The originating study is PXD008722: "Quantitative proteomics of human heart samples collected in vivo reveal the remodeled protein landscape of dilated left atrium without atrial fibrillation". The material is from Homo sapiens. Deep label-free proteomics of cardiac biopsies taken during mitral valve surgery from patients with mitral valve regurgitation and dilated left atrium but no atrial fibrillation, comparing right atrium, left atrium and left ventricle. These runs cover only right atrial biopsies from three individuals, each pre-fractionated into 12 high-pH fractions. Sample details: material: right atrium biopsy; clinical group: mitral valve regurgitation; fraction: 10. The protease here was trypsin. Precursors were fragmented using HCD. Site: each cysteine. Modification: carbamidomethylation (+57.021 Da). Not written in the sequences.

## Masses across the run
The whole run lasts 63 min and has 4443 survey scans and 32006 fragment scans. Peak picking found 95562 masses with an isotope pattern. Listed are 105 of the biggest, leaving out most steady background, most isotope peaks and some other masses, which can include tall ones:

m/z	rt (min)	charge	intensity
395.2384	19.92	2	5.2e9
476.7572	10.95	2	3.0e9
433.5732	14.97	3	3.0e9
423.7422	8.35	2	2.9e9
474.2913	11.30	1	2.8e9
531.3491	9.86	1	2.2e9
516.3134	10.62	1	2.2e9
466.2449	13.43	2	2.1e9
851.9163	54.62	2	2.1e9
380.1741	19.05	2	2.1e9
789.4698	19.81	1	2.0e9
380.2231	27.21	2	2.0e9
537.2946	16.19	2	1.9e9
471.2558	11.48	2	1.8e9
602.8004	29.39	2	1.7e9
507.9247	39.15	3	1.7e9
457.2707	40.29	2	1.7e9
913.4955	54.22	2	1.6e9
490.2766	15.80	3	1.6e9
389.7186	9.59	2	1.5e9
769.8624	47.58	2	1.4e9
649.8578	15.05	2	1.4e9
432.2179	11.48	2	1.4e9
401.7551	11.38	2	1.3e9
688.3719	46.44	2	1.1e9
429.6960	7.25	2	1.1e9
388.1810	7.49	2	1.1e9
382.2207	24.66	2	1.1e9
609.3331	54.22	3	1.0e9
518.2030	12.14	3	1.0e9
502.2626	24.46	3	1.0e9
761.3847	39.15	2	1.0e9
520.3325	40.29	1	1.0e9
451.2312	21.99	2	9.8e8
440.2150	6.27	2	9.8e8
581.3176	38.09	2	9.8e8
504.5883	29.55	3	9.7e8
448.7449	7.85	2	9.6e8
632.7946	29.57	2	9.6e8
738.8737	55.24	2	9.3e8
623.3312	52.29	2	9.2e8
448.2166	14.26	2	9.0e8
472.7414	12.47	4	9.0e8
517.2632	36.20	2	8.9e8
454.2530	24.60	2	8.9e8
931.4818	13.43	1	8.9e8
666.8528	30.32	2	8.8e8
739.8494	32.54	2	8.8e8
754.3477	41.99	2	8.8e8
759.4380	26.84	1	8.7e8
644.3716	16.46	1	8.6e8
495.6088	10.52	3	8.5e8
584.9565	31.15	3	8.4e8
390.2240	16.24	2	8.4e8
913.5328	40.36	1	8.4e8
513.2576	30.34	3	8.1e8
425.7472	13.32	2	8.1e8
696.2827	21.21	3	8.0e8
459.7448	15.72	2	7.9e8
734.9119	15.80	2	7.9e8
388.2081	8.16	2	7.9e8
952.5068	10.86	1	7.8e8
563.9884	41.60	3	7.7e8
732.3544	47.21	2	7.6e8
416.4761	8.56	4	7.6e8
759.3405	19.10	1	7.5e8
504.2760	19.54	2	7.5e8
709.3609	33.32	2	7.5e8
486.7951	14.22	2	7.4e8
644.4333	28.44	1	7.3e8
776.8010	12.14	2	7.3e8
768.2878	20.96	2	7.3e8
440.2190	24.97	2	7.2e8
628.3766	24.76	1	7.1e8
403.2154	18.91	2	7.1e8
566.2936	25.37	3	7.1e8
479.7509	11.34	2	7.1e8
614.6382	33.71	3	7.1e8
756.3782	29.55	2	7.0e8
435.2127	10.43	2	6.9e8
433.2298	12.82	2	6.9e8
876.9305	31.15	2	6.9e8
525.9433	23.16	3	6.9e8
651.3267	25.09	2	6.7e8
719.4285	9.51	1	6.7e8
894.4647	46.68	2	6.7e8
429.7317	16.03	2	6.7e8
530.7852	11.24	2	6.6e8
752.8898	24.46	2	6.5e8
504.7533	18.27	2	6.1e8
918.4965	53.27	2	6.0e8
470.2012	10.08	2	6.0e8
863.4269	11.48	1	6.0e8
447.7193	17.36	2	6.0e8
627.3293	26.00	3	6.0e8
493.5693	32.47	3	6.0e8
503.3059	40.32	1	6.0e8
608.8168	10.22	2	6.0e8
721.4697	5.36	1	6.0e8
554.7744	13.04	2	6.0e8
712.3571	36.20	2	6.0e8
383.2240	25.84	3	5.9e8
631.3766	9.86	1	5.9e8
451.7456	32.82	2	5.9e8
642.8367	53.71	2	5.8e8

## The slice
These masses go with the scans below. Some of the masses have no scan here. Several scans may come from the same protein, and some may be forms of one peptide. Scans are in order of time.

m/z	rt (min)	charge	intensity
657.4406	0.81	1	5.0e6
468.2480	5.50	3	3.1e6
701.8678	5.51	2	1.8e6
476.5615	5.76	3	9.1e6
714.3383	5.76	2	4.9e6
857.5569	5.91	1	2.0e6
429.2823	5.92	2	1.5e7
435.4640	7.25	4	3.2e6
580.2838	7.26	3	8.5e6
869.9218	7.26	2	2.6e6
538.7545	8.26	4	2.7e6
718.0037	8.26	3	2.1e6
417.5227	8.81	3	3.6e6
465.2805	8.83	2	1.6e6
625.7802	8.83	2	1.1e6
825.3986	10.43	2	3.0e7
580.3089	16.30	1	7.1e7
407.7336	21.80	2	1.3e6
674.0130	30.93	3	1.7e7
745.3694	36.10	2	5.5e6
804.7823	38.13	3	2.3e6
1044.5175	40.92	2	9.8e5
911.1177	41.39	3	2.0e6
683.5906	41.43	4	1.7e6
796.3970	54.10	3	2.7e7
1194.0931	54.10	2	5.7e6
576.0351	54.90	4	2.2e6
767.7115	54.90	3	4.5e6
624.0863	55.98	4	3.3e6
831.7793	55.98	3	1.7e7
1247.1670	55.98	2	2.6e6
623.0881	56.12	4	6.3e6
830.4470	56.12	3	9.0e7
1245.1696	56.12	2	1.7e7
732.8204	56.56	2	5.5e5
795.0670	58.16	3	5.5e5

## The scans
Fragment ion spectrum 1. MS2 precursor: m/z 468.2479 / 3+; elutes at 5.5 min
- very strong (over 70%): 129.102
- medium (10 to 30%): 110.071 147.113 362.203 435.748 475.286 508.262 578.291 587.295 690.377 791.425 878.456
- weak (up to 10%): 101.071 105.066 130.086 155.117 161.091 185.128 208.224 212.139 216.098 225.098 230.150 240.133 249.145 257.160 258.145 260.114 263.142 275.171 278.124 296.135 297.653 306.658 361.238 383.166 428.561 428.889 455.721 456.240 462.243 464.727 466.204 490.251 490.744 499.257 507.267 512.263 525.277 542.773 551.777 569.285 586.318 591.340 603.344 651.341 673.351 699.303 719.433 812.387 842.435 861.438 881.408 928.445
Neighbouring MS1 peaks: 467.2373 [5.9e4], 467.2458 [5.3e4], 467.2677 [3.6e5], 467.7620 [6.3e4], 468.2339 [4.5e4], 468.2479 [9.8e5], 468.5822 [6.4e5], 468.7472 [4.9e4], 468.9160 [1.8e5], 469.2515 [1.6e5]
Matches:
  TKASHSTSQLSQK - 99%
Annotated peaks:
129.10,y1-H2O
587.30,y11²⁺
878.46,y8
690.38,y6
791.43,y7
362.20,y3
147.11,y1
508.26,y9²⁺
110.07,immonium H
475.29,y4
578.29,y11-H2O²⁺
216.10,int. SQ
130.09,y1-NH3
296.14,int. ASH
101.07,immonium Q
462.24,p-H2O³⁺
651.34,y12²⁺
464.73,b9²⁺
499.26,y9-H2O²⁺
230.15,b2
263.14,b5²⁺
225.10,int. SH
258.15,y2-NH3
275.17,y2
212.14,b2-H2O
278.12,int. ASH-H2O
551.78,y10²⁺
383.17,int. ASHS
928.45,b9
306.66,b6²⁺
603.34,y5
257.16,y2-H2O
525.28,b5
455.72,b9-H2O²⁺
542.77,y10-H2O²⁺
297.65,b6-H2O²⁺
586.32,y5-NH3
861.44,y8-NH3
507.27,b5-H2O
673.35,y6-NH3
512.26,b10-H2O²⁺

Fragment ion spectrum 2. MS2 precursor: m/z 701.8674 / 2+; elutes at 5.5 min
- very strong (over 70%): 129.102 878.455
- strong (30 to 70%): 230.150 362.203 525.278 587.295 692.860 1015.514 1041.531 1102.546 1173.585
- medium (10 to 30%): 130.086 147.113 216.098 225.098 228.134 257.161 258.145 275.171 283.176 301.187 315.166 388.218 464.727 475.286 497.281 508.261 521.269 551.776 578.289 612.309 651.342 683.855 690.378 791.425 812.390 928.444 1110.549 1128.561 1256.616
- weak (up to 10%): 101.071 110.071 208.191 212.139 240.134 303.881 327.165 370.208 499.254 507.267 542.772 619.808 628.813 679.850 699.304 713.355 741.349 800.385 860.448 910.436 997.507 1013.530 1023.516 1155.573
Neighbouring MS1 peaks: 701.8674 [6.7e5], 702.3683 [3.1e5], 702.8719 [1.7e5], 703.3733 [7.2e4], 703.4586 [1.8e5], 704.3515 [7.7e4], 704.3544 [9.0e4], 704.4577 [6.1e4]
Same neutral mass as scan 1, at another charge and at about the same time. Recurring here: that scan's y4, y6, y7, y8, y9²⁺, y10²⁺, y11²⁺ and y12²⁺.
Matches:
  TKASHSTSQLSQK - 99%
Annotated peaks:
129.10,y1-H2O
878.46,y8
1173.59,y11
362.20,y3
587.30,y11²⁺
1102.55,y10
1015.51,y9
692.86,p-H2O²⁺
1041.53,b10
230.15,b2
525.28,b5
147.11,y1
791.43,y7
1128.56,b11
301.19,b3
258.15,y2-NH3
928.44,b9
508.26,y9²⁺
257.16,y2-H2O
1256.62,b12
690.38,y6
651.34,y12²⁺
1110.55,b11-H2O
388.22,b4
130.09,y1-NH3
551.78,y10²⁺
497.28,a5
275.17,y2
578.29,y11-H2O²⁺
475.29,y4
283.18,b3-H2O
216.10,int. SQ
521.27,b10²⁺
464.73,b9²⁺
612.31,b6
225.10,int. SH
110.07,immonium H
212.14,b2-H2O
507.27,b5-H2O
860.45,y8-H2O
628.81,b12²⁺
910.44,b9-H2O
997.51,y9-H2O
1023.52,b10-H2O
499.25,y9-H2O²⁺
619.81,b12-H2O²⁺
1155.57,y11-H2O
1013.53,a10
370.21,b4-H2O
542.77,y10-H2O²⁺
800.39,b8
101.07,immonium Q
713.36,b7

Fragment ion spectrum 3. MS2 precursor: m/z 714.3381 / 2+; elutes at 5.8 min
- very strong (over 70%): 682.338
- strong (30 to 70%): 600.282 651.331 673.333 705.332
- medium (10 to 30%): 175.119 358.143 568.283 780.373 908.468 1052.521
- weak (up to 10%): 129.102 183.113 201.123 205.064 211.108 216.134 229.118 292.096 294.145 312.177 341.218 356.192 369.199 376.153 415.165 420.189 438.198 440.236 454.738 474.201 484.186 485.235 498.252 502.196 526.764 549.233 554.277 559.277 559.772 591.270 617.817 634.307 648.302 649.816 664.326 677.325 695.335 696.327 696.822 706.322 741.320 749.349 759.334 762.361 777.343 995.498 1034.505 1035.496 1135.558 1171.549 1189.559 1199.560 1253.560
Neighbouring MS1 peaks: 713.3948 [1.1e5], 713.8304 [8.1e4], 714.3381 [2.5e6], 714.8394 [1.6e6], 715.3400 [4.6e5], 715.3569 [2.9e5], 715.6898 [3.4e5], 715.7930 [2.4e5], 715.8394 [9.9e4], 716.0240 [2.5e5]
Matches:
  EVM[+15.9949]GSKEPNAGHR - 99%
Annotated peaks:
682.34,p-CH4SO²⁺
651.33,y6
705.33,p-H2O²⁺
600.28,y11²⁺
780.37,y7
1052.52,y10
568.28,y11-CH4SO²⁺
908.47,y8
175.12,y1
358.14,b3-H2O
201.12,a2
995.50,y9
1135.56,y11-CH4SO
777.34,b7
649.82,y12²⁺
229.12,b2
526.76,y10²⁺
759.33,b7-H2O
617.82,y12-CH4SO²⁺
369.20,y3
376.15,b3
1199.56,y11
762.36,y7-H2O
440.24,y4
205.06,int. M[+15.9949]G
502.20,b5-H2O
312.18,y2
634.31,y6-NH3
1189.56,b12-CH4SO
1253.56,b12
420.19,int. M[+15.9949]GSK
454.74,y8²⁺
415.17,b4-H2O
211.11,b2-H2O
554.28,y5
216.13,int. SK
292.10,int. M[+15.9949]GS
498.25,y9²⁺
1035.50,y10-NH3
648.30,b6
1034.51,y10-H2O
749.35,a7

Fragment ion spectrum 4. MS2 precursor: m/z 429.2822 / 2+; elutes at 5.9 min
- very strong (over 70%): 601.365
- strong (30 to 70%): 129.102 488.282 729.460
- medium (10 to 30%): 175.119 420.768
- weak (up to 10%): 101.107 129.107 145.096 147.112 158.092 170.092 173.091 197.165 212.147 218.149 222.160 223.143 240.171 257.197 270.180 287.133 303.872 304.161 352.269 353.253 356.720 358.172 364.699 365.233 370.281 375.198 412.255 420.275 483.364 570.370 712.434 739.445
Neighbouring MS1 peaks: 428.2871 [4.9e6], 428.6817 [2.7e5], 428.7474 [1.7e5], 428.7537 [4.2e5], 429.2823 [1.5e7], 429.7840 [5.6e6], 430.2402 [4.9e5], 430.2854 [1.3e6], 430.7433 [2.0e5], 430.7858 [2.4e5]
Matches:
  KKILAER - 99%
Annotated peaks:
601.37,y5
729.46,y6
488.28,y4
175.12,y1
420.77,p-NH3²⁺
375.20,y3
257.20,b2
365.23,y6²⁺
240.17,b2-NH3
370.28,b3
356.72,y6-NH3²⁺
712.43,y6-NH3
101.11,a1
358.17,y3-NH3
352.27,b3-H2O
420.28,p-H2O²⁺
353.25,b3-NH3
304.16,y2
287.13,y2-NH3
158.09,y1-NH3
483.36,b4

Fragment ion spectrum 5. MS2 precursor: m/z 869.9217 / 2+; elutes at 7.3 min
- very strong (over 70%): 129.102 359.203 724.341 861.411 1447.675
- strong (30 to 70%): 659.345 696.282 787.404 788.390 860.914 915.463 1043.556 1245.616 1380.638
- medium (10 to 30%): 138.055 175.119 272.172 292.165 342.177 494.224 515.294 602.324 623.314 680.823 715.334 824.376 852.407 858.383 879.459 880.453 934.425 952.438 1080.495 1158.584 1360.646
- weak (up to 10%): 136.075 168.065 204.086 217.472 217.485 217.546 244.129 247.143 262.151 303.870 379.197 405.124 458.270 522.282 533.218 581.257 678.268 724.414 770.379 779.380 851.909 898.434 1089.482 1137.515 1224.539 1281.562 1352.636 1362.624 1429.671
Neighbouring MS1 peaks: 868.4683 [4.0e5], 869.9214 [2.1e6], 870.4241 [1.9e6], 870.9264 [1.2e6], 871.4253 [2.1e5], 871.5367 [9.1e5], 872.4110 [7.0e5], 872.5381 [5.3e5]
Matches:
  YKSDSDKQQGSGVPSR - 99%
Annotated peaks:
359.20,y3
724.34,y14²⁺
1447.68,y14
861.41,p-NH3²⁺
1043.56,y10
915.46,y9
1380.64,b13
860.91,p-H2O²⁺
787.40,y8
1245.62,y12
659.35,y7
788.39,y15²⁺
696.28,b6
824.38,b7
494.22,b4
292.17,b2
1360.65,y13
1158.58,y11
515.29,y5
1080.50,b9
952.44,b8
175.12,y1
602.32,y6
342.18,y3-NH3
680.82,y13²⁺
623.31,y12²⁺
934.43,b8-H2O
715.33,y14-H2O²⁺
898.43,y9-NH3
136.08,immonium Y
379.20,b3
522.28,y10²⁺
1362.62,b13-H2O
770.38,y8-NH3
458.27,y4
1352.64,a13
1429.67,y14-H2O
244.13,int. DK
678.27,b6-H2O
405.12,int. SDSD
1281.56,b12
779.38,y15-H2O²⁺
1137.52,b10
581.26,b5
262.15,y2
1224.54,b11

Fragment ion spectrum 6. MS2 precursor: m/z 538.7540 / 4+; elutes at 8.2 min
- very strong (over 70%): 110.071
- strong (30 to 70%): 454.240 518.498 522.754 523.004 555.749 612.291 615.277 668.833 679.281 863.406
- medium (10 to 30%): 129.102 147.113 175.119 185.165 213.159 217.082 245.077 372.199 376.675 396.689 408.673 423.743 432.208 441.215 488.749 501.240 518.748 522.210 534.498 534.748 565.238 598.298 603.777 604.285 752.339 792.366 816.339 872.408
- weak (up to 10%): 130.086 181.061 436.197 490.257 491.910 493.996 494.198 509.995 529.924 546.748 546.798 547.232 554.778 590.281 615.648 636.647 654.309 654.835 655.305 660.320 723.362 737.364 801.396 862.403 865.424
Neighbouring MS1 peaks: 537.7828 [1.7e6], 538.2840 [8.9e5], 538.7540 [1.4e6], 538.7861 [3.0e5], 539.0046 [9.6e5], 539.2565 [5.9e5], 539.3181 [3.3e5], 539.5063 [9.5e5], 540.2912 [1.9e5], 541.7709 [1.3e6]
Matches:
  DENKRTHNDIIHNENM[+15.9949]R - 99%
Annotated peaks:
110.07,immonium H
612.29,b10²⁺
555.75,b9²⁺
523.00,p-CH4SO⁴⁺ M+1
668.83,b11²⁺
522.75,p-CH4SO⁴⁺
863.41,b7-H2O
679.28,y5
217.08,a2
501.24,y4-CH4SO
432.21,b7-H2O²⁺
376.68,y6-CH4SO²⁺
752.34,y6-CH4SO
441.22,b7²⁺
534.75,p-NH3⁴⁺ M+1
534.50,p-NH3⁴⁺
372.20,y3-CH4SO
175.12,y1
408.67,y6²⁺
565.24,y4
245.08,b2
816.34,y6
603.78,b10-NH3²⁺
436.20,y3
737.36,b12²⁺
547.23,y4-H2O
491.91,b12³⁺
660.32,b11-NH3²⁺
636.65,y15³⁺
529.92,b13³⁺
546.75,b9-H2O²⁺
865.42,y7-CH4SO
510.00,y16⁴⁺

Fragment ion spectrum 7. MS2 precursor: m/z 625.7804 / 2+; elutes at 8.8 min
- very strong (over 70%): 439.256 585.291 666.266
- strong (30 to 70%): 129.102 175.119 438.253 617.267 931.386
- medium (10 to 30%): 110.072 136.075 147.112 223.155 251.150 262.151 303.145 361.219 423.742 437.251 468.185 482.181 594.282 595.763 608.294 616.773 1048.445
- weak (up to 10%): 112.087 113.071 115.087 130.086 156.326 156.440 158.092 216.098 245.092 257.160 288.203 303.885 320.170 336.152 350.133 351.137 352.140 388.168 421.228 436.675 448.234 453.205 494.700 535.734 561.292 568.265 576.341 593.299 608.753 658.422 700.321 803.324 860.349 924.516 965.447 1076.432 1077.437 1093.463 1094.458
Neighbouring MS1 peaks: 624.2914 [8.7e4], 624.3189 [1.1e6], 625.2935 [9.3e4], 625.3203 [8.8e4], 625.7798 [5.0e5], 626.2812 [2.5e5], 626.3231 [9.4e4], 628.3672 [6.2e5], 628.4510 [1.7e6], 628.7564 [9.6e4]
Matches:
  YRACDHCLR - 99%
Annotated peaks:
585.29,y4
666.27,b5
175.12,y1
617.27,p-NH3²⁺
931.39,y7
616.77,p-H2O²⁺
136.08,immonium Y
482.18,b7²⁺
303.15,b2-NH3
110.07,immonium H
1048.45,a8
803.32,b6
158.09,y1-NH3
320.17,b2
1077.44,b8 M+1
860.35,y6
568.27,y4-NH3
288.20,y2
1076.43,b8
535.73,y8-NH3²⁺
112.09,immonium R-NH3
448.23,y3
700.32,y5

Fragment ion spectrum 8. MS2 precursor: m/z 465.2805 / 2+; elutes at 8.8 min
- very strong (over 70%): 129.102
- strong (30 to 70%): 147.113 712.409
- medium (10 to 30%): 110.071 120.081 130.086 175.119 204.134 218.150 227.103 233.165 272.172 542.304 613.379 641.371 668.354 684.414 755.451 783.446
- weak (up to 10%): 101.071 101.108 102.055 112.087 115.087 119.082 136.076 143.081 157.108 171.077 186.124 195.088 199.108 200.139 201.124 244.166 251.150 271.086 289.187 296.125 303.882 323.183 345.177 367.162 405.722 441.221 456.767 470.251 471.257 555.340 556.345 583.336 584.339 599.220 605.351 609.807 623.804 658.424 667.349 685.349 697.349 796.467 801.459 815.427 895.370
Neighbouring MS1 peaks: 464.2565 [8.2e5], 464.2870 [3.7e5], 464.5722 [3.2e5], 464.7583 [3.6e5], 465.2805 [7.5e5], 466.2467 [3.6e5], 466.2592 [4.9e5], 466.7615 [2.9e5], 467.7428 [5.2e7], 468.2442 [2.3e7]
Matches:
  NRTIGVAAK - 98%
Annotated peaks:
129.10,y1-H2O
147.11,y1
712.41,b7
130.09,y1-NH3
641.37,b6
783.45,b8
755.45,a8
218.15,y2
684.41,a7
542.30,b5
613.38,a6
289.19,y3
200.14,y2-H2O
101.11,immonium K
201.12,y2-NH3
112.09,immonium R-NH3
456.77,p-NH3²⁺

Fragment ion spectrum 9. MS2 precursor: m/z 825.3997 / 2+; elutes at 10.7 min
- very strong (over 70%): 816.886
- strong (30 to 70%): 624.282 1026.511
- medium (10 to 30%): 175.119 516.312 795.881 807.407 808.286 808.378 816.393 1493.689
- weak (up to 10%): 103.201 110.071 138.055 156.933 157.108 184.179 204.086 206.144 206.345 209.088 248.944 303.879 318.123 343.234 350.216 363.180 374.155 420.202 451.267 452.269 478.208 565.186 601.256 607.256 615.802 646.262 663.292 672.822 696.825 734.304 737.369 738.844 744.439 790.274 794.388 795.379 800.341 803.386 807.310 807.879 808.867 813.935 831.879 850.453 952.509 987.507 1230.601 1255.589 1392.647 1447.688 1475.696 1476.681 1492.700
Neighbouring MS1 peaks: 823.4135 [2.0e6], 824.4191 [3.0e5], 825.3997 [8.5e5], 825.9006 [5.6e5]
Matches:
  RTHNDIIHNENMR - 99%
Annotated peaks:
816.89,p-NH3²⁺
1026.51,y8
624.28,b5
816.39,p-H2O²⁺
175.12,y1
1493.69,y12
850.45,b7
420.20,y3
672.82,b11²⁺
1230.60,b10
1475.70,b12
800.34,y6
157.11,y1-H2O
1447.69,a12
987.51,b8
1255.59,y10
1392.65,y11
1476.68,y12-NH3
110.07,immonium H
615.80,b10²⁺
607.26,b5-NH3
646.26,y5-NH3
737.37,b6
696.83,y11²⁺
738.84,y12-NH3²⁺
663.29,y5

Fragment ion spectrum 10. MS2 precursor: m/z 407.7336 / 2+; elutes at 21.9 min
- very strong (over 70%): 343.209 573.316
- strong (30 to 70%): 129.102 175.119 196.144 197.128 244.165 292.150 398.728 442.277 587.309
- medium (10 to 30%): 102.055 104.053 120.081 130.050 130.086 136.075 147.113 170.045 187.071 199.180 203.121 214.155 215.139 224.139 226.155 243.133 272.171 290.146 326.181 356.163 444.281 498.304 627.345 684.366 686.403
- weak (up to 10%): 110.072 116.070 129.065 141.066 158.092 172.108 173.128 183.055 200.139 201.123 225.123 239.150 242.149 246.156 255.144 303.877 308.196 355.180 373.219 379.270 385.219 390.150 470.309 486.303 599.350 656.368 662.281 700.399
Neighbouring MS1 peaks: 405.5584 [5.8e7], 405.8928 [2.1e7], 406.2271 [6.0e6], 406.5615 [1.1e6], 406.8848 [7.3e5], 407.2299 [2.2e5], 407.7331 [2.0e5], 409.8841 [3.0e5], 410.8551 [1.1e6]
Matches:
  QLMVPAR - 99%
Annotated peaks:
343.21,y3
573.32,y5
175.12,y1
398.73,p-H2O²⁺
197.13,int. VP
442.28,y4
214.16,a2
104.05,immonium M
224.14,b2-H2O
356.16,b3-NH3
326.18,y3-NH3
686.40,y6
158.09,y1-NH3
246.16,y2
225.12,b2-NH3
242.15,b2
355.18,b3-H2O

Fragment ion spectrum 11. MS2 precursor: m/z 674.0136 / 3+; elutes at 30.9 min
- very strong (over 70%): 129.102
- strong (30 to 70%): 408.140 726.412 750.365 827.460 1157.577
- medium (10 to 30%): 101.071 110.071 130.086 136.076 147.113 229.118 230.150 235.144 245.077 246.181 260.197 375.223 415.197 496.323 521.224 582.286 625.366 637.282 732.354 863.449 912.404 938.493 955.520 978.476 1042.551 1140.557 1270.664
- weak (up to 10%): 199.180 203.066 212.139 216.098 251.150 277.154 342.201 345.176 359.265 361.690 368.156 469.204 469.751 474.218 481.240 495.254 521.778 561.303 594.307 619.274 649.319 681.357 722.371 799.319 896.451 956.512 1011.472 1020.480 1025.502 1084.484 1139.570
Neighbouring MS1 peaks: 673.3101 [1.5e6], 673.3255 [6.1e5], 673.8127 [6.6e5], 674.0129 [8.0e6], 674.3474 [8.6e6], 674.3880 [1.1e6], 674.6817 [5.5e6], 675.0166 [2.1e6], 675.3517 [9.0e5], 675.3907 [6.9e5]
Matches:
  TKDEYLINSQTTEHIVK as its M+1 isotope - 90%
Annotated peaks:
129.10,y1-H2O
827.46,y7
750.37,b6
408.14,int. DEY
726.41,y6
136.08,immonium Y
147.11,y1
1042.55,y9
521.22,int. DEYL
637.28,b5
245.08,int. DE
496.32,y4
863.45,b7
230.15,b2
246.18,y2
625.37,y5
130.09,y1-NH3
938.49,y8-NH3
110.07,immonium H
732.35,b6-H2O
955.52,y8
101.07,immonium Q
1139.57,y10-NH3
359.27,y3
469.20,int. TTEH
345.18,b3
722.37,a6
212.14,b2-H2O
216.10,int. SQ
474.22,b4
481.24,int. TEHI
277.15,int. YL
469.75,y8-NH3²⁺
619.27,b5-H2O
521.78,y9²⁺
251.15,int. HI
368.16,int. TEH

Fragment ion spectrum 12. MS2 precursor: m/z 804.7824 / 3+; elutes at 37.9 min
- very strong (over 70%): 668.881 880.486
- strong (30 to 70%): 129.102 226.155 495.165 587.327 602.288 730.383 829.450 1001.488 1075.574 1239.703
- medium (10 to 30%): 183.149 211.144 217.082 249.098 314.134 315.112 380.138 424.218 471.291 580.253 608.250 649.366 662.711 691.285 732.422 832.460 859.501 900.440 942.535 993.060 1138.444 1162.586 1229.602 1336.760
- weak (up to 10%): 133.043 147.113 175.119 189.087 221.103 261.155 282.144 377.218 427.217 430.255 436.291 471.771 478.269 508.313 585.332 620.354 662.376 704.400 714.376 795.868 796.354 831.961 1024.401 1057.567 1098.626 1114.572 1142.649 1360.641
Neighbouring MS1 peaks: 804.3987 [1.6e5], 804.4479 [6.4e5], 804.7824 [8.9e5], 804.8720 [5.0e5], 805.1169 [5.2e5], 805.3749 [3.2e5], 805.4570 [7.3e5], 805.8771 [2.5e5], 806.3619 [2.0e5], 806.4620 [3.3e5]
Matches:
  SEPLPKPPASAPPSILVKPENSR as its M+1 isotope - 99%
Annotated peaks:
880.49,y17²⁺
668.88,y12²⁺
226.16,int. PK
602.29,y5
1075.57,b11
829.45,y7
730.38,y6
1239.70,y11
942.54,y8
314.13,b3
993.06,y19²⁺
1336.76,y12
732.42,y21³⁺
183.15,int. PL-CO
217.08,b2
211.14,int. PL
424.22,int. PPASA
832.46,y16²⁺ M+1
175.12,y1
831.96,y16²⁺
1142.65,y10
189.09,a2
427.22,b4
508.31,int. PPSIL
1057.57,b11-H2O
436.29,int. PLPK
471.77,y8²⁺
620.35,y11²⁺
282.14,int. PPS
704.40,y13²⁺

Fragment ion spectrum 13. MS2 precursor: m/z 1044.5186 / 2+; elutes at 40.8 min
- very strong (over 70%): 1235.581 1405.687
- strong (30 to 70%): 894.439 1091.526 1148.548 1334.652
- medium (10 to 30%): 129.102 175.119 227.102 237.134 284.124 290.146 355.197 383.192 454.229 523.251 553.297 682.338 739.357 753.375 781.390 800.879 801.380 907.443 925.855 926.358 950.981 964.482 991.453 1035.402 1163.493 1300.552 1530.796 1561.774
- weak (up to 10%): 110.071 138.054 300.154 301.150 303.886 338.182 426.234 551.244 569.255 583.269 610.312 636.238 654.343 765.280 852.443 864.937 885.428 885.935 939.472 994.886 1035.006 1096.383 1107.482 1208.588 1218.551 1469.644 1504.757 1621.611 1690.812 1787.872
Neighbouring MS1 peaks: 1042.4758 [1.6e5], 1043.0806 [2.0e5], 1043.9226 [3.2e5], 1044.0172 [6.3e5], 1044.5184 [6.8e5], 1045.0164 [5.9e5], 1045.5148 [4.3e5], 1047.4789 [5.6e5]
Matches:
  ADLPEGVAVSGPSPAEFCRK as its M+1 isotope - 99%
Annotated peaks:
1235.58,y11
1405.69,y13
894.44,y17²⁺
1148.55,y10
1334.65,y12
1091.53,y9
950.98,y18²⁺
284.12,int. PEG
454.23,int. PEGVA
383.19,int. PEGV
907.44,y7
753.38,b8
553.30,int. PEGVAV
682.34,b7
781.39,y15²⁺
227.10,int. PE
1561.77,y15
129.10,y1-H2O
739.36,y5
610.31,y4
852.44,b9
885.94,y17-H2O²⁺ M+1
1504.76,y14
1690.81,y16
1787.87,y17
1218.55,y11-NH3
654.34,a7
939.47,b10
300.15,b3
1035.01,p-H2O²⁺
885.43,y17-H2O²⁺
583.27,b6

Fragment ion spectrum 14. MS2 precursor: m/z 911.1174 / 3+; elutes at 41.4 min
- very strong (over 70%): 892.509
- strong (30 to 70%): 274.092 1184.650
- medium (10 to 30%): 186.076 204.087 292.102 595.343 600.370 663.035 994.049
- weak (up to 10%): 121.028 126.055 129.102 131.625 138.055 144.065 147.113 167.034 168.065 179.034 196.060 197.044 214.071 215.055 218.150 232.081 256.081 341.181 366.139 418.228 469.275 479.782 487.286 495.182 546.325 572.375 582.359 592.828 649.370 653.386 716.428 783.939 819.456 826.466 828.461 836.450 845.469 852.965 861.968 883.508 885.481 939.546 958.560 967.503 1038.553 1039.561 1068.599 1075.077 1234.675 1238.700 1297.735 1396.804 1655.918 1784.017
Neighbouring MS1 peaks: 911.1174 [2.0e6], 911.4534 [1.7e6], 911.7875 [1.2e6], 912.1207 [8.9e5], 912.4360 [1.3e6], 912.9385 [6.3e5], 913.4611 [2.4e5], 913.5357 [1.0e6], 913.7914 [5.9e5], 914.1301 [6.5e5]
Matches:
  KSATVIPEIEGIKAEAK with O-linked sugar of composition HexNAc1Hex1NeuAc2 (+947.323 Da) (unlocalised) - 90%
Annotated peaks:
892.51,Y0²⁺
274.09,ox NeuAc-H2O
1184.65,y11
600.37,b6
204.09,ox HexNAc
994.05,Y1²⁺
186.08,ox HexNAc-H2O
595.34,Y0³⁺
663.04,Y1³⁺
292.10,ox NeuAc
1784.02,Y0
1297.74,y12
592.83,y11²⁺
129.10,y1-H2O
487.29,b5
138.06,ox HexNAc fragment
218.15,y2
828.46,y16²⁺
144.07,ox HexNAc fragment
582.36,b6-H2O
716.43,y7
168.07,ox HexNAc-2H2O
366.14,ox HexHexNAc
783.94,b15²⁺
845.47,y8
826.47,b8
572.38,a6
469.28,b5-H2O
546.33,y5
958.56,y9
1396.80,y13
147.11,y1
1068.60,b10
1238.70,b12
418.23,y4
1655.92,y16
939.55,b9
819.46,b16²⁺
649.37,y12²⁺
479.78,y9²⁺

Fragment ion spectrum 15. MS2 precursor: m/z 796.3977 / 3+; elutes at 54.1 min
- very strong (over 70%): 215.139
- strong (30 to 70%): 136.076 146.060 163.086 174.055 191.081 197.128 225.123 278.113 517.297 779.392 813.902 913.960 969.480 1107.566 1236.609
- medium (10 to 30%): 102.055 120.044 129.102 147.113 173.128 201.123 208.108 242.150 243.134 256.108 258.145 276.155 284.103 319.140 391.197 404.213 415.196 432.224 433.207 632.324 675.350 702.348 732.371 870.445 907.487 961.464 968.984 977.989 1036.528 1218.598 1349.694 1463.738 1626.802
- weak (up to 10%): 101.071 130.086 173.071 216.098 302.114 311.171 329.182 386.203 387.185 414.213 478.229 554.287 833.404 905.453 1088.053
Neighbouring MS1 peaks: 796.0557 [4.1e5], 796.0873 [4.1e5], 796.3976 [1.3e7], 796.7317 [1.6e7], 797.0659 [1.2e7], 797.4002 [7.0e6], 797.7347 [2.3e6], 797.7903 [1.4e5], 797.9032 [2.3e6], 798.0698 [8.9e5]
Matches:
  ELW[+3.9949]QSIYNLEAEKFDLQEK - 90%
Annotated peaks:
215.14,a2
813.90,y13²⁺
913.96,y15²⁺
136.08,immonium Y
1236.61,y10
1107.57,y9
225.12,b2-H2O
779.39,y6
517.30,y4
969.48,y16-NH3²⁺
278.11,int. YN
907.49,y7
732.37,y12²⁺
870.45,y14²⁺
1036.53,y8
1463.74,y12
243.13,b2
276.16,y2
1349.69,y11
242.15,int. LQ
129.10,y1-H2O
632.32,y5
977.99,y16²⁺
1626.80,y13
391.20,int. IYN
258.15,y2-H2O
675.35,y11²⁺
433.21,b3
968.98,y16-H2O²⁺
173.13,int. SI-CO
415.20,b3-H2O
319.14,int. W[+3.9949]Q
147.11,y1
201.12,int. SI
432.22,int. LW[+3.9949]Q
102.06,a1
404.21,y3
1218.60,y10-H2O
101.07,immonium Q
387.19,y3-NH3
554.29,y9²⁺
130.09,y1-NH3
329.18,int. QSI
478.23,int. SIYN
311.17,int. QSI-H2O
386.20,y3-H2O
905.45,y15-NH3²⁺
216.10,int. QS

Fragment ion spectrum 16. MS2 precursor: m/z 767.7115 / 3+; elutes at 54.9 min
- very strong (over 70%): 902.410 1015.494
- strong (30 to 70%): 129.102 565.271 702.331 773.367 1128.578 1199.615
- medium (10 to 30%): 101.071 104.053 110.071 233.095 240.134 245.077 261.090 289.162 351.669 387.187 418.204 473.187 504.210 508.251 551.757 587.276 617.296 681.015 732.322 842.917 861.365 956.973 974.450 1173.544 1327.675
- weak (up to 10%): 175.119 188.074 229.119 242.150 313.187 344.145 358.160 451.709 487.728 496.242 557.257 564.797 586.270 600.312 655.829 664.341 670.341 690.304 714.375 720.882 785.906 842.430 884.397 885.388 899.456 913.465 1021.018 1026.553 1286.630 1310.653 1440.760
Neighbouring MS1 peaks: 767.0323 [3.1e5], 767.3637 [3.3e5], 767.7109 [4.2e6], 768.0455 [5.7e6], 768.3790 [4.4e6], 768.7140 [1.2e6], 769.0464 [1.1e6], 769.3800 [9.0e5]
Matches:
  MEKDLN[+0.9840]ELQALIEAHFENR - 98%
Annotated peaks:
902.41,y7
1015.49,y8
773.37,y6
702.33,y5
1199.62,y10
1128.58,y9
565.27,y4
289.16,y2
233.10,a2
504.21,b4
1327.68,y11
861.37,b7
351.67,y5²⁺
681.02,y17³⁺
1173.54,b10
974.45,b8
104.05,immonium M
101.07,immonium Q
508.25,y8²⁺
261.09,b2
587.28,b10²⁺
418.20,y3
110.07,immonium H
551.76,b9²⁺
842.92,y14²⁺
473.19,int. DLN[+0.9840]E
245.08,int. N[+0.9840]E
732.32,b6
387.19,y6²⁺
617.30,b5
956.97,y16²⁺
1021.02,y17²⁺
242.15,int. LQ
358.16,int. LN[+0.9840]E
1286.63,b11
899.46,y15²⁺
655.83,y11-NH3²⁺
175.12,y1
451.71,y7²⁺
720.88,y12²⁺
884.40,y7-H2O
564.80,y9²⁺
313.19,int. LQA
344.15,int. DLN[+0.9840]
600.31,y10²⁺
487.73,b8²⁺
1310.65,y11-NH3
1440.76,y12
229.12,int. DL
885.39,y7-NH3
664.34,y11²⁺

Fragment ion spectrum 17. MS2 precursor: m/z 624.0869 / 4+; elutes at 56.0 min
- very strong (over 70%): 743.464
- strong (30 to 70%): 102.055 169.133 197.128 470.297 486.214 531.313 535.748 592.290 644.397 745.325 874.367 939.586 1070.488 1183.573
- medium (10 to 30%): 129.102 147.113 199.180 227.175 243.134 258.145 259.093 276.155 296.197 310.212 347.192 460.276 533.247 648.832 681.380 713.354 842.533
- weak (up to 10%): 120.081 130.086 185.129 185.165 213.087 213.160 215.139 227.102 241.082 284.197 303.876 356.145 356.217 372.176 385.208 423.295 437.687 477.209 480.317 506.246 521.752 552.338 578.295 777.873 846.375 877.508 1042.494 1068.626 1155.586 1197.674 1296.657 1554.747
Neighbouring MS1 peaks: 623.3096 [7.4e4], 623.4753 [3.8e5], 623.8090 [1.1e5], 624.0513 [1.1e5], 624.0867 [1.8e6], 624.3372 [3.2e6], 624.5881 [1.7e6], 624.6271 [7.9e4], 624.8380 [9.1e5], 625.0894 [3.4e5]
Matches:
  AW[+3.9949]RDPDEPVLLEEPVVLALAEK - 85%
Annotated peaks:
743.46,y7
644.40,y6
874.37,b7
531.31,y5
169.13,int. PV-CO
939.59,y9
592.29,b10²⁺
1070.49,b9
197.13,int. PV
1183.57,b10
486.21,b8²⁺
102.06,immonium E
470.30,y9²⁺
745.33,b6
535.75,b9²⁺
129.10,y1-H2O
460.28,y4
347.19,y3
648.83,b11²⁺
243.13,int. LE
842.53,y8
681.38,int. PVLLEE
713.35,b12²⁺
310.21,int. PVL
259.09,int. EE
533.25,b4
147.11,y1
199.18,int. LL-CO
227.18,int. LL
276.16,y2
296.20,int. PVV
258.15,y2-H2O
846.38,a7
1296.66,b11
1042.49,a9
372.18,int. LEE
777.87,b13²⁺
215.14,int. LE-CO
185.17,int. VL-CO
213.16,int. VL
241.08,int. EE-H2O
437.69,b7²⁺
477.21,b8-H2O²⁺
480.32,int. PVVLA
356.22,int. LLE
185.13,int. LA
1068.63,y10
1554.75,b13
552.34,int. PVLLE
284.20,int. VLA
1197.67,y11
130.09,y1-NH3
227.10,int. EP
1155.59,a10
385.21,int. ALAE
213.09,int. DP
423.30,int. PVLL
356.15,int. EEP

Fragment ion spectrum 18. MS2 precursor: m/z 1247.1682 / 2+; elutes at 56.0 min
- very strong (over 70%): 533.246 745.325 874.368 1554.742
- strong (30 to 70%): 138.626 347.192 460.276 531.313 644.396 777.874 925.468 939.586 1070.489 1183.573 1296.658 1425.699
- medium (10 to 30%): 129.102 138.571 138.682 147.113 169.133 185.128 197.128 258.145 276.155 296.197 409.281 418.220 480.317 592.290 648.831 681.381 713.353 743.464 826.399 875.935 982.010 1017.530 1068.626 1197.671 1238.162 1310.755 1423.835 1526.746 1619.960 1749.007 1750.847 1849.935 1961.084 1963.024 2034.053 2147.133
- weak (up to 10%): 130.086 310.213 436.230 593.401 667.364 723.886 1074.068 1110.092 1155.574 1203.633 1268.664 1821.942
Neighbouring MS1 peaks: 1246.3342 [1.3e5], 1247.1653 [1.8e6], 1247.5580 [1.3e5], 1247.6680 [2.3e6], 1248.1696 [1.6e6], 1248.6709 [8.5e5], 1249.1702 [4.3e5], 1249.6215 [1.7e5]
Same neutral mass as scan 17, in a different charge state and at about the same time. The peaks in common include scan 17's y3, y4, y5, y6, y7, y9, y10 and y11.
Matches:
  AW[+3.9949]RDPDEPVLLEEPVVLALAEK - 85%
Annotated peaks:
745.33,b6
1554.74,b13
533.25,b4
874.37,b7
347.19,y3
939.59,y9
460.28,y4
644.40,y6
1183.57,b10
1425.70,b12
531.31,y5
1296.66,b11
925.47,b16²⁺
1070.49,b9
777.87,b13²⁺
875.94,b15²⁺
276.16,y2
296.20,int. PVV
1017.53,b18²⁺
1749.01,y16
1619.96,y15
982.01,b17²⁺
197.13,int. PV
743.46,y7
258.15,y2-H2O
147.11,y1
1068.63,y10
1849.94,b16
1963.02,b17
1197.67,y11
713.35,b12²⁺
129.10,y1-H2O
1310.76,y12
648.83,b11²⁺
1961.08,y18
2034.05,b18
480.32,int. PVVLA
169.13,int. PV-CO
1238.16,p-H2O²⁺
826.40,b14²⁺
1423.84,y13
418.22,b3
2147.13,b19
681.38,int. PVLLEE
409.28,int. PVVL
1526.75,a13
185.13,int. LA
1155.57,a10
130.09,y1-NH3
1821.94,a16
310.21,int. PVL
1268.66,a11
593.40,int. PVVLAL
1074.07,b19²⁺

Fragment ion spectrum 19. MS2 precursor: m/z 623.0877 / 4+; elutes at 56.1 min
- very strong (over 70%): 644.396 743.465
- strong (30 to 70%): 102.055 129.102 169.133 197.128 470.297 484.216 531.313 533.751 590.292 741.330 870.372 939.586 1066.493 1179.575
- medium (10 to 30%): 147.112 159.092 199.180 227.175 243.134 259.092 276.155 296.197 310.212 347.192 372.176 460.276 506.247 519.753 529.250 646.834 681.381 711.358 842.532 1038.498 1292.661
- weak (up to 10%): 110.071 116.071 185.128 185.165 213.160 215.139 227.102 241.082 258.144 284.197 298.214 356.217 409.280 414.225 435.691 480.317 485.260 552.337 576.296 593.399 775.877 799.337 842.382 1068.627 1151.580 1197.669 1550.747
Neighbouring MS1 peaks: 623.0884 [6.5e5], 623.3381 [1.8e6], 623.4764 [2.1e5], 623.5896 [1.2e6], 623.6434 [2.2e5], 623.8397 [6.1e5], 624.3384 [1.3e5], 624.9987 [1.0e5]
Compared with scan 17, this peptide measures about 4.00 Da lighter. Shared peaks include scan 17's y5, y6, y7, y8, y9, y9²⁺, y10 and y11. Shifted by that mass, divided by the ion's charge: that scan's b4 to 529.25, b6 to 741.33, b7 to 870.37, b7²⁺ to 435.69, b8²⁺ to 484.22.
Matches:
  AWRDPDEPVLLEEPVVLALAEK - 99%
Annotated peaks:
743.47,y7
644.40,y6
531.31,y5
870.37,b7
1066.49,b9
169.13,int. PV-CO
939.59,y9
484.22,b8²⁺
1179.58,b10
590.29,b10²⁺
197.13,int. PV
129.10,y1-H2O
102.06,immonium E
741.33,b6
470.30,y9²⁺
533.75,b9²⁺
347.19,y3
460.28,y4
243.13,int. LE
842.53,y8
259.09,int. EE
681.38,int. PVLLEE
646.83,b11²⁺
227.18,int. LL
1292.66,b11
276.16,y2
147.11,y1
310.21,int. PVL
372.18,int. LEE
529.25,b4
199.18,int. LL-CO
296.20,int. PVV
159.09,immonium W
711.36,b12²⁺
1038.50,a9
185.17,int. VL-CO
1068.63,y10
552.34,int. PVLLE
215.14,int. LE-CO
842.38,a7
1550.75,b13
227.10,int. EP
241.08,int. EE-H2O
213.16,int. VL
480.32,int. PVVLA
185.13,int. LA
284.20,int. VLA
435.69,b7²⁺
258.14,y2-H2O
356.22,int. LLE
1197.67,y11
1151.58,a10
593.40,int. PVVLAL
485.26,int. LLEE
775.88,b13²⁺
414.23,b3
409.28,int. PVVL
298.21,int. LAL

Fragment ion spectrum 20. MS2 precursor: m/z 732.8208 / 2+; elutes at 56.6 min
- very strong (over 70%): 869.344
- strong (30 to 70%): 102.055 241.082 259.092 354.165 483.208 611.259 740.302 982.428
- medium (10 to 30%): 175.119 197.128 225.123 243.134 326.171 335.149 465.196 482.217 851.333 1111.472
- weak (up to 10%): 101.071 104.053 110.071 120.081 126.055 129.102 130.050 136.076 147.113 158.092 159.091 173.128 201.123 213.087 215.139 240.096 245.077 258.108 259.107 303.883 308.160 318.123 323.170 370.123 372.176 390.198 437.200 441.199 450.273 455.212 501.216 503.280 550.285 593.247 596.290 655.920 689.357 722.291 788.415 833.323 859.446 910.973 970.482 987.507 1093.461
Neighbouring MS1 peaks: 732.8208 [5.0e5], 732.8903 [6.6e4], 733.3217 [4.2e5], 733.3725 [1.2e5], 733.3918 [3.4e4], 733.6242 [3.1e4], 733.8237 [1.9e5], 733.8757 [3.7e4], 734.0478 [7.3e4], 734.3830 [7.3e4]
Matches:
  [-17.0265]-QLEELEEEFCR - 99%
Annotated peaks:
869.34,y6
259.09,int. EE
740.30,y5
982.43,y7
354.17,b3
483.21,b4
241.08,int. EE-H2O
102.06,immonium E
611.26,y4
482.22,y3
197.13,a2
225.12,b2
175.12,y1
851.33,y6-H2O
326.17,a3
335.15,y2
1111.47,y8
465.20,b4-H2O
243.13,int. LE
215.14,int. LE-CO
372.18,int. LEE
120.08,immonium F
722.29,y5-H2O
596.29,b5
318.12,y2-NH3
455.21,a4
1093.46,y8-H2O
101.07,immonium Q
593.25,y4-H2O
158.09,y1-NH3
501.22,int. EELE

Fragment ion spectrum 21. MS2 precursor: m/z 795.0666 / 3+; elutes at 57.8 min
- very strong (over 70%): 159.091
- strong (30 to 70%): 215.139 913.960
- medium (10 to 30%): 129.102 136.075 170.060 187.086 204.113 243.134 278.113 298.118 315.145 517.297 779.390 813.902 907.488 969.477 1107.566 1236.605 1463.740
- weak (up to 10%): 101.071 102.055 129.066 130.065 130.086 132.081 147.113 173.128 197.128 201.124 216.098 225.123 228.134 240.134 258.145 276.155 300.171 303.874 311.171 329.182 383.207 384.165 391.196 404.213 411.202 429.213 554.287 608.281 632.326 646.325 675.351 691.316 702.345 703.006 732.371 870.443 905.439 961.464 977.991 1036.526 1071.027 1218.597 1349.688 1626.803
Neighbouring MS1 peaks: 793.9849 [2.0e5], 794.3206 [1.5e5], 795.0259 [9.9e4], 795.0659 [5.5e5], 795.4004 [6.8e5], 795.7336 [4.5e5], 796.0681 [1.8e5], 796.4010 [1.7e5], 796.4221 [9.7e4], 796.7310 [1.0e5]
Against scan 15, this peptide measures about 3.99 Da lighter. Recurring here: that scan's y11²⁺, y12, y12²⁺, y13, y13²⁺, y14²⁺, y15²⁺ and y16²⁺. Shifted by that mass: scan 15's b3 to 429.21.
Matches:
  ELWQSIYNLEAEKFDLQEK - 99%
Annotated peaks:
159.09,immonium W
215.14,a2
913.96,y15²⁺
969.48,y16-NH3²⁺
813.90,y13²⁺
1107.57,y9
1236.61,y10
779.39,y6
315.15,int. WQ
136.08,immonium Y
517.30,y4
243.13,b2
278.11,int. YN
129.10,y1-H2O
907.49,y7
1463.74,y12
411.20,b3-H2O
870.44,y14²⁺
276.16,y2
1036.53,y8
977.99,y16²⁺
1349.69,y11
632.33,y5
732.37,y12²⁺
173.13,int. SI-CO
147.11,y1
1626.80,y13
102.06,a1
391.20,int. IYN
201.12,int. SI
258.15,y2-H2O
225.12,b2-H2O
675.35,y11²⁺
216.10,int. QS
1218.60,y10-H2O
101.07,immonium Q
311.17,int. QSI-H2O
130.09,y1-NH3
404.21,y3
1071.03,y17²⁺
429.21,b3
228.13,int. NL
300.17,int. LW
329.18,int. QSI
554.29,y9²⁺
905.44,y15-NH3²⁺

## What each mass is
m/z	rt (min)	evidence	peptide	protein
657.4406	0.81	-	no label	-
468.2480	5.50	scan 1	TKASHSTSQLSQK	WDR37
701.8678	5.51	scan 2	TKASHSTSQLSQK	WDR37
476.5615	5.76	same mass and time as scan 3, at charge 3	EVM[+15.9949]GSKEPNAGHR	SIRT5
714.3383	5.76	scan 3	EVM[+15.9949]GSKEPNAGHR	SIRT5
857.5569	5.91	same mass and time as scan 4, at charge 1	KKILAER	TNNT2 (or a close relative)
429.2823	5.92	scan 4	KKILAER	TNNT2 (or a close relative)
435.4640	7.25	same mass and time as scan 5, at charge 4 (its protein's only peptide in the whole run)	YKSDSDKQQGSGVPSR	IGLV5-39 (or a close relative) (rests on one peptide)
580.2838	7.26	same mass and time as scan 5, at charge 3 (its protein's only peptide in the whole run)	YKSDSDKQQGSGVPSR	IGLV5-39 (or a close relative) (rests on one peptide)
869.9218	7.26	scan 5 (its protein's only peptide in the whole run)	YKSDSDKQQGSGVPSR	IGLV5-39 (or a close relative) (rests on one peptide)
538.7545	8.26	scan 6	DENKRTHNDIIHNENM[+15.9949]R	EZR
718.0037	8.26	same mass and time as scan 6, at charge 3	DENKRTHNDIIHNENM[+15.9949]R	EZR
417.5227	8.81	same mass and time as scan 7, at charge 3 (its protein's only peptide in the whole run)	YRACDHCLR	SMYD5 (rests on one peptide)
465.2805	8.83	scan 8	NRTIGVAAK	HSPH1
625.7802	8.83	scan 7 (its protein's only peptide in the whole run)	YRACDHCLR	SMYD5 (rests on one peptide)
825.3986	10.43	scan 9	RTHNDIIHNENMR	EZR
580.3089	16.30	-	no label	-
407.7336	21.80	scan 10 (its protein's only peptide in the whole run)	QLMVPAR	ADAMTSL2 (rests on one peptide)
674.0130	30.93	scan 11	TKDEYLINSQTTEHIVK as its M+1 isotope	IARS2
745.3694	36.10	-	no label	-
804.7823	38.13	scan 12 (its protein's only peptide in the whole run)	SEPLPKPPASAPPSILVKPENSR as its M+1 isotope	SH3RF2 (rests on one peptide)
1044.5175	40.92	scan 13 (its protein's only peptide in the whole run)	ADLPEGVAVSGPSPAEFCRK as its M+1 isotope	RHOT2 (rests on one peptide)
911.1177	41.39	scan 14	KSATVIPEIEGIKAEAK + O-linked sugar of composition HexNAc1Hex1NeuAc2 (+947.323 Da) (site open)	VCAN
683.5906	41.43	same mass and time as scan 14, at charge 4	KSATVIPEIEGIKAEAK plus O-linked sugar of composition HexNAc1Hex1NeuAc2 (+947.323 Da), site not determined	VCAN
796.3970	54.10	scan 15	ELW[+3.9949]QSIYNLEAEKFDLQEK	TNNT2
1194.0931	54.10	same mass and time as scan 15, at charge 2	ELW[+3.9949]QSIYNLEAEKFDLQEK	TNNT2
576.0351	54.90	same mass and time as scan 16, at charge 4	MEKDLN[+0.9840]ELQALIEAHFENR	TNNT2
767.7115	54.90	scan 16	MEKDLN[+0.9840]ELQALIEAHFENR	TNNT2
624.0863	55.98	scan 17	AW[+3.9949]RDPDEPVLLEEPVVLALAEK	AKR1A1
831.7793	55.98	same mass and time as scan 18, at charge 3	AW[+3.9949]RDPDEPVLLEEPVVLALAEK	AKR1A1
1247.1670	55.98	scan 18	AW[+3.9949]RDPDEPVLLEEPVVLALAEK	AKR1A1
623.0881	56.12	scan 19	AWRDPDEPVLLEEPVVLALAEK	AKR1A1
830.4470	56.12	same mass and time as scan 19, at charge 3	AWRDPDEPVLLEEPVVLALAEK	AKR1A1
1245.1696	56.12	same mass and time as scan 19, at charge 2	AWRDPDEPVLLEEPVVLALAEK	AKR1A1
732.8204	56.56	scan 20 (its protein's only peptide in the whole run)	[-17.0265]-QLEELEEEFCR	ARHGEF1 (rests on one peptide)
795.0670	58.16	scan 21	ELWQSIYNLEAEKFDLQEK	TNNT2

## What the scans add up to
- Scans 4, 15, 16 and 21: 3 peptides of Troponin T, cardiac muscle (TNNT2, P45379). These scans cover residues 105-123, 219-225 and 245-263 of its 298 residues. 1 of the peptides could also come from a close relative.
- Scans 6 and 9: 2 peptides of Ezrin (EZR, P15311). These scans cover residues 543-559 of its 586 residues.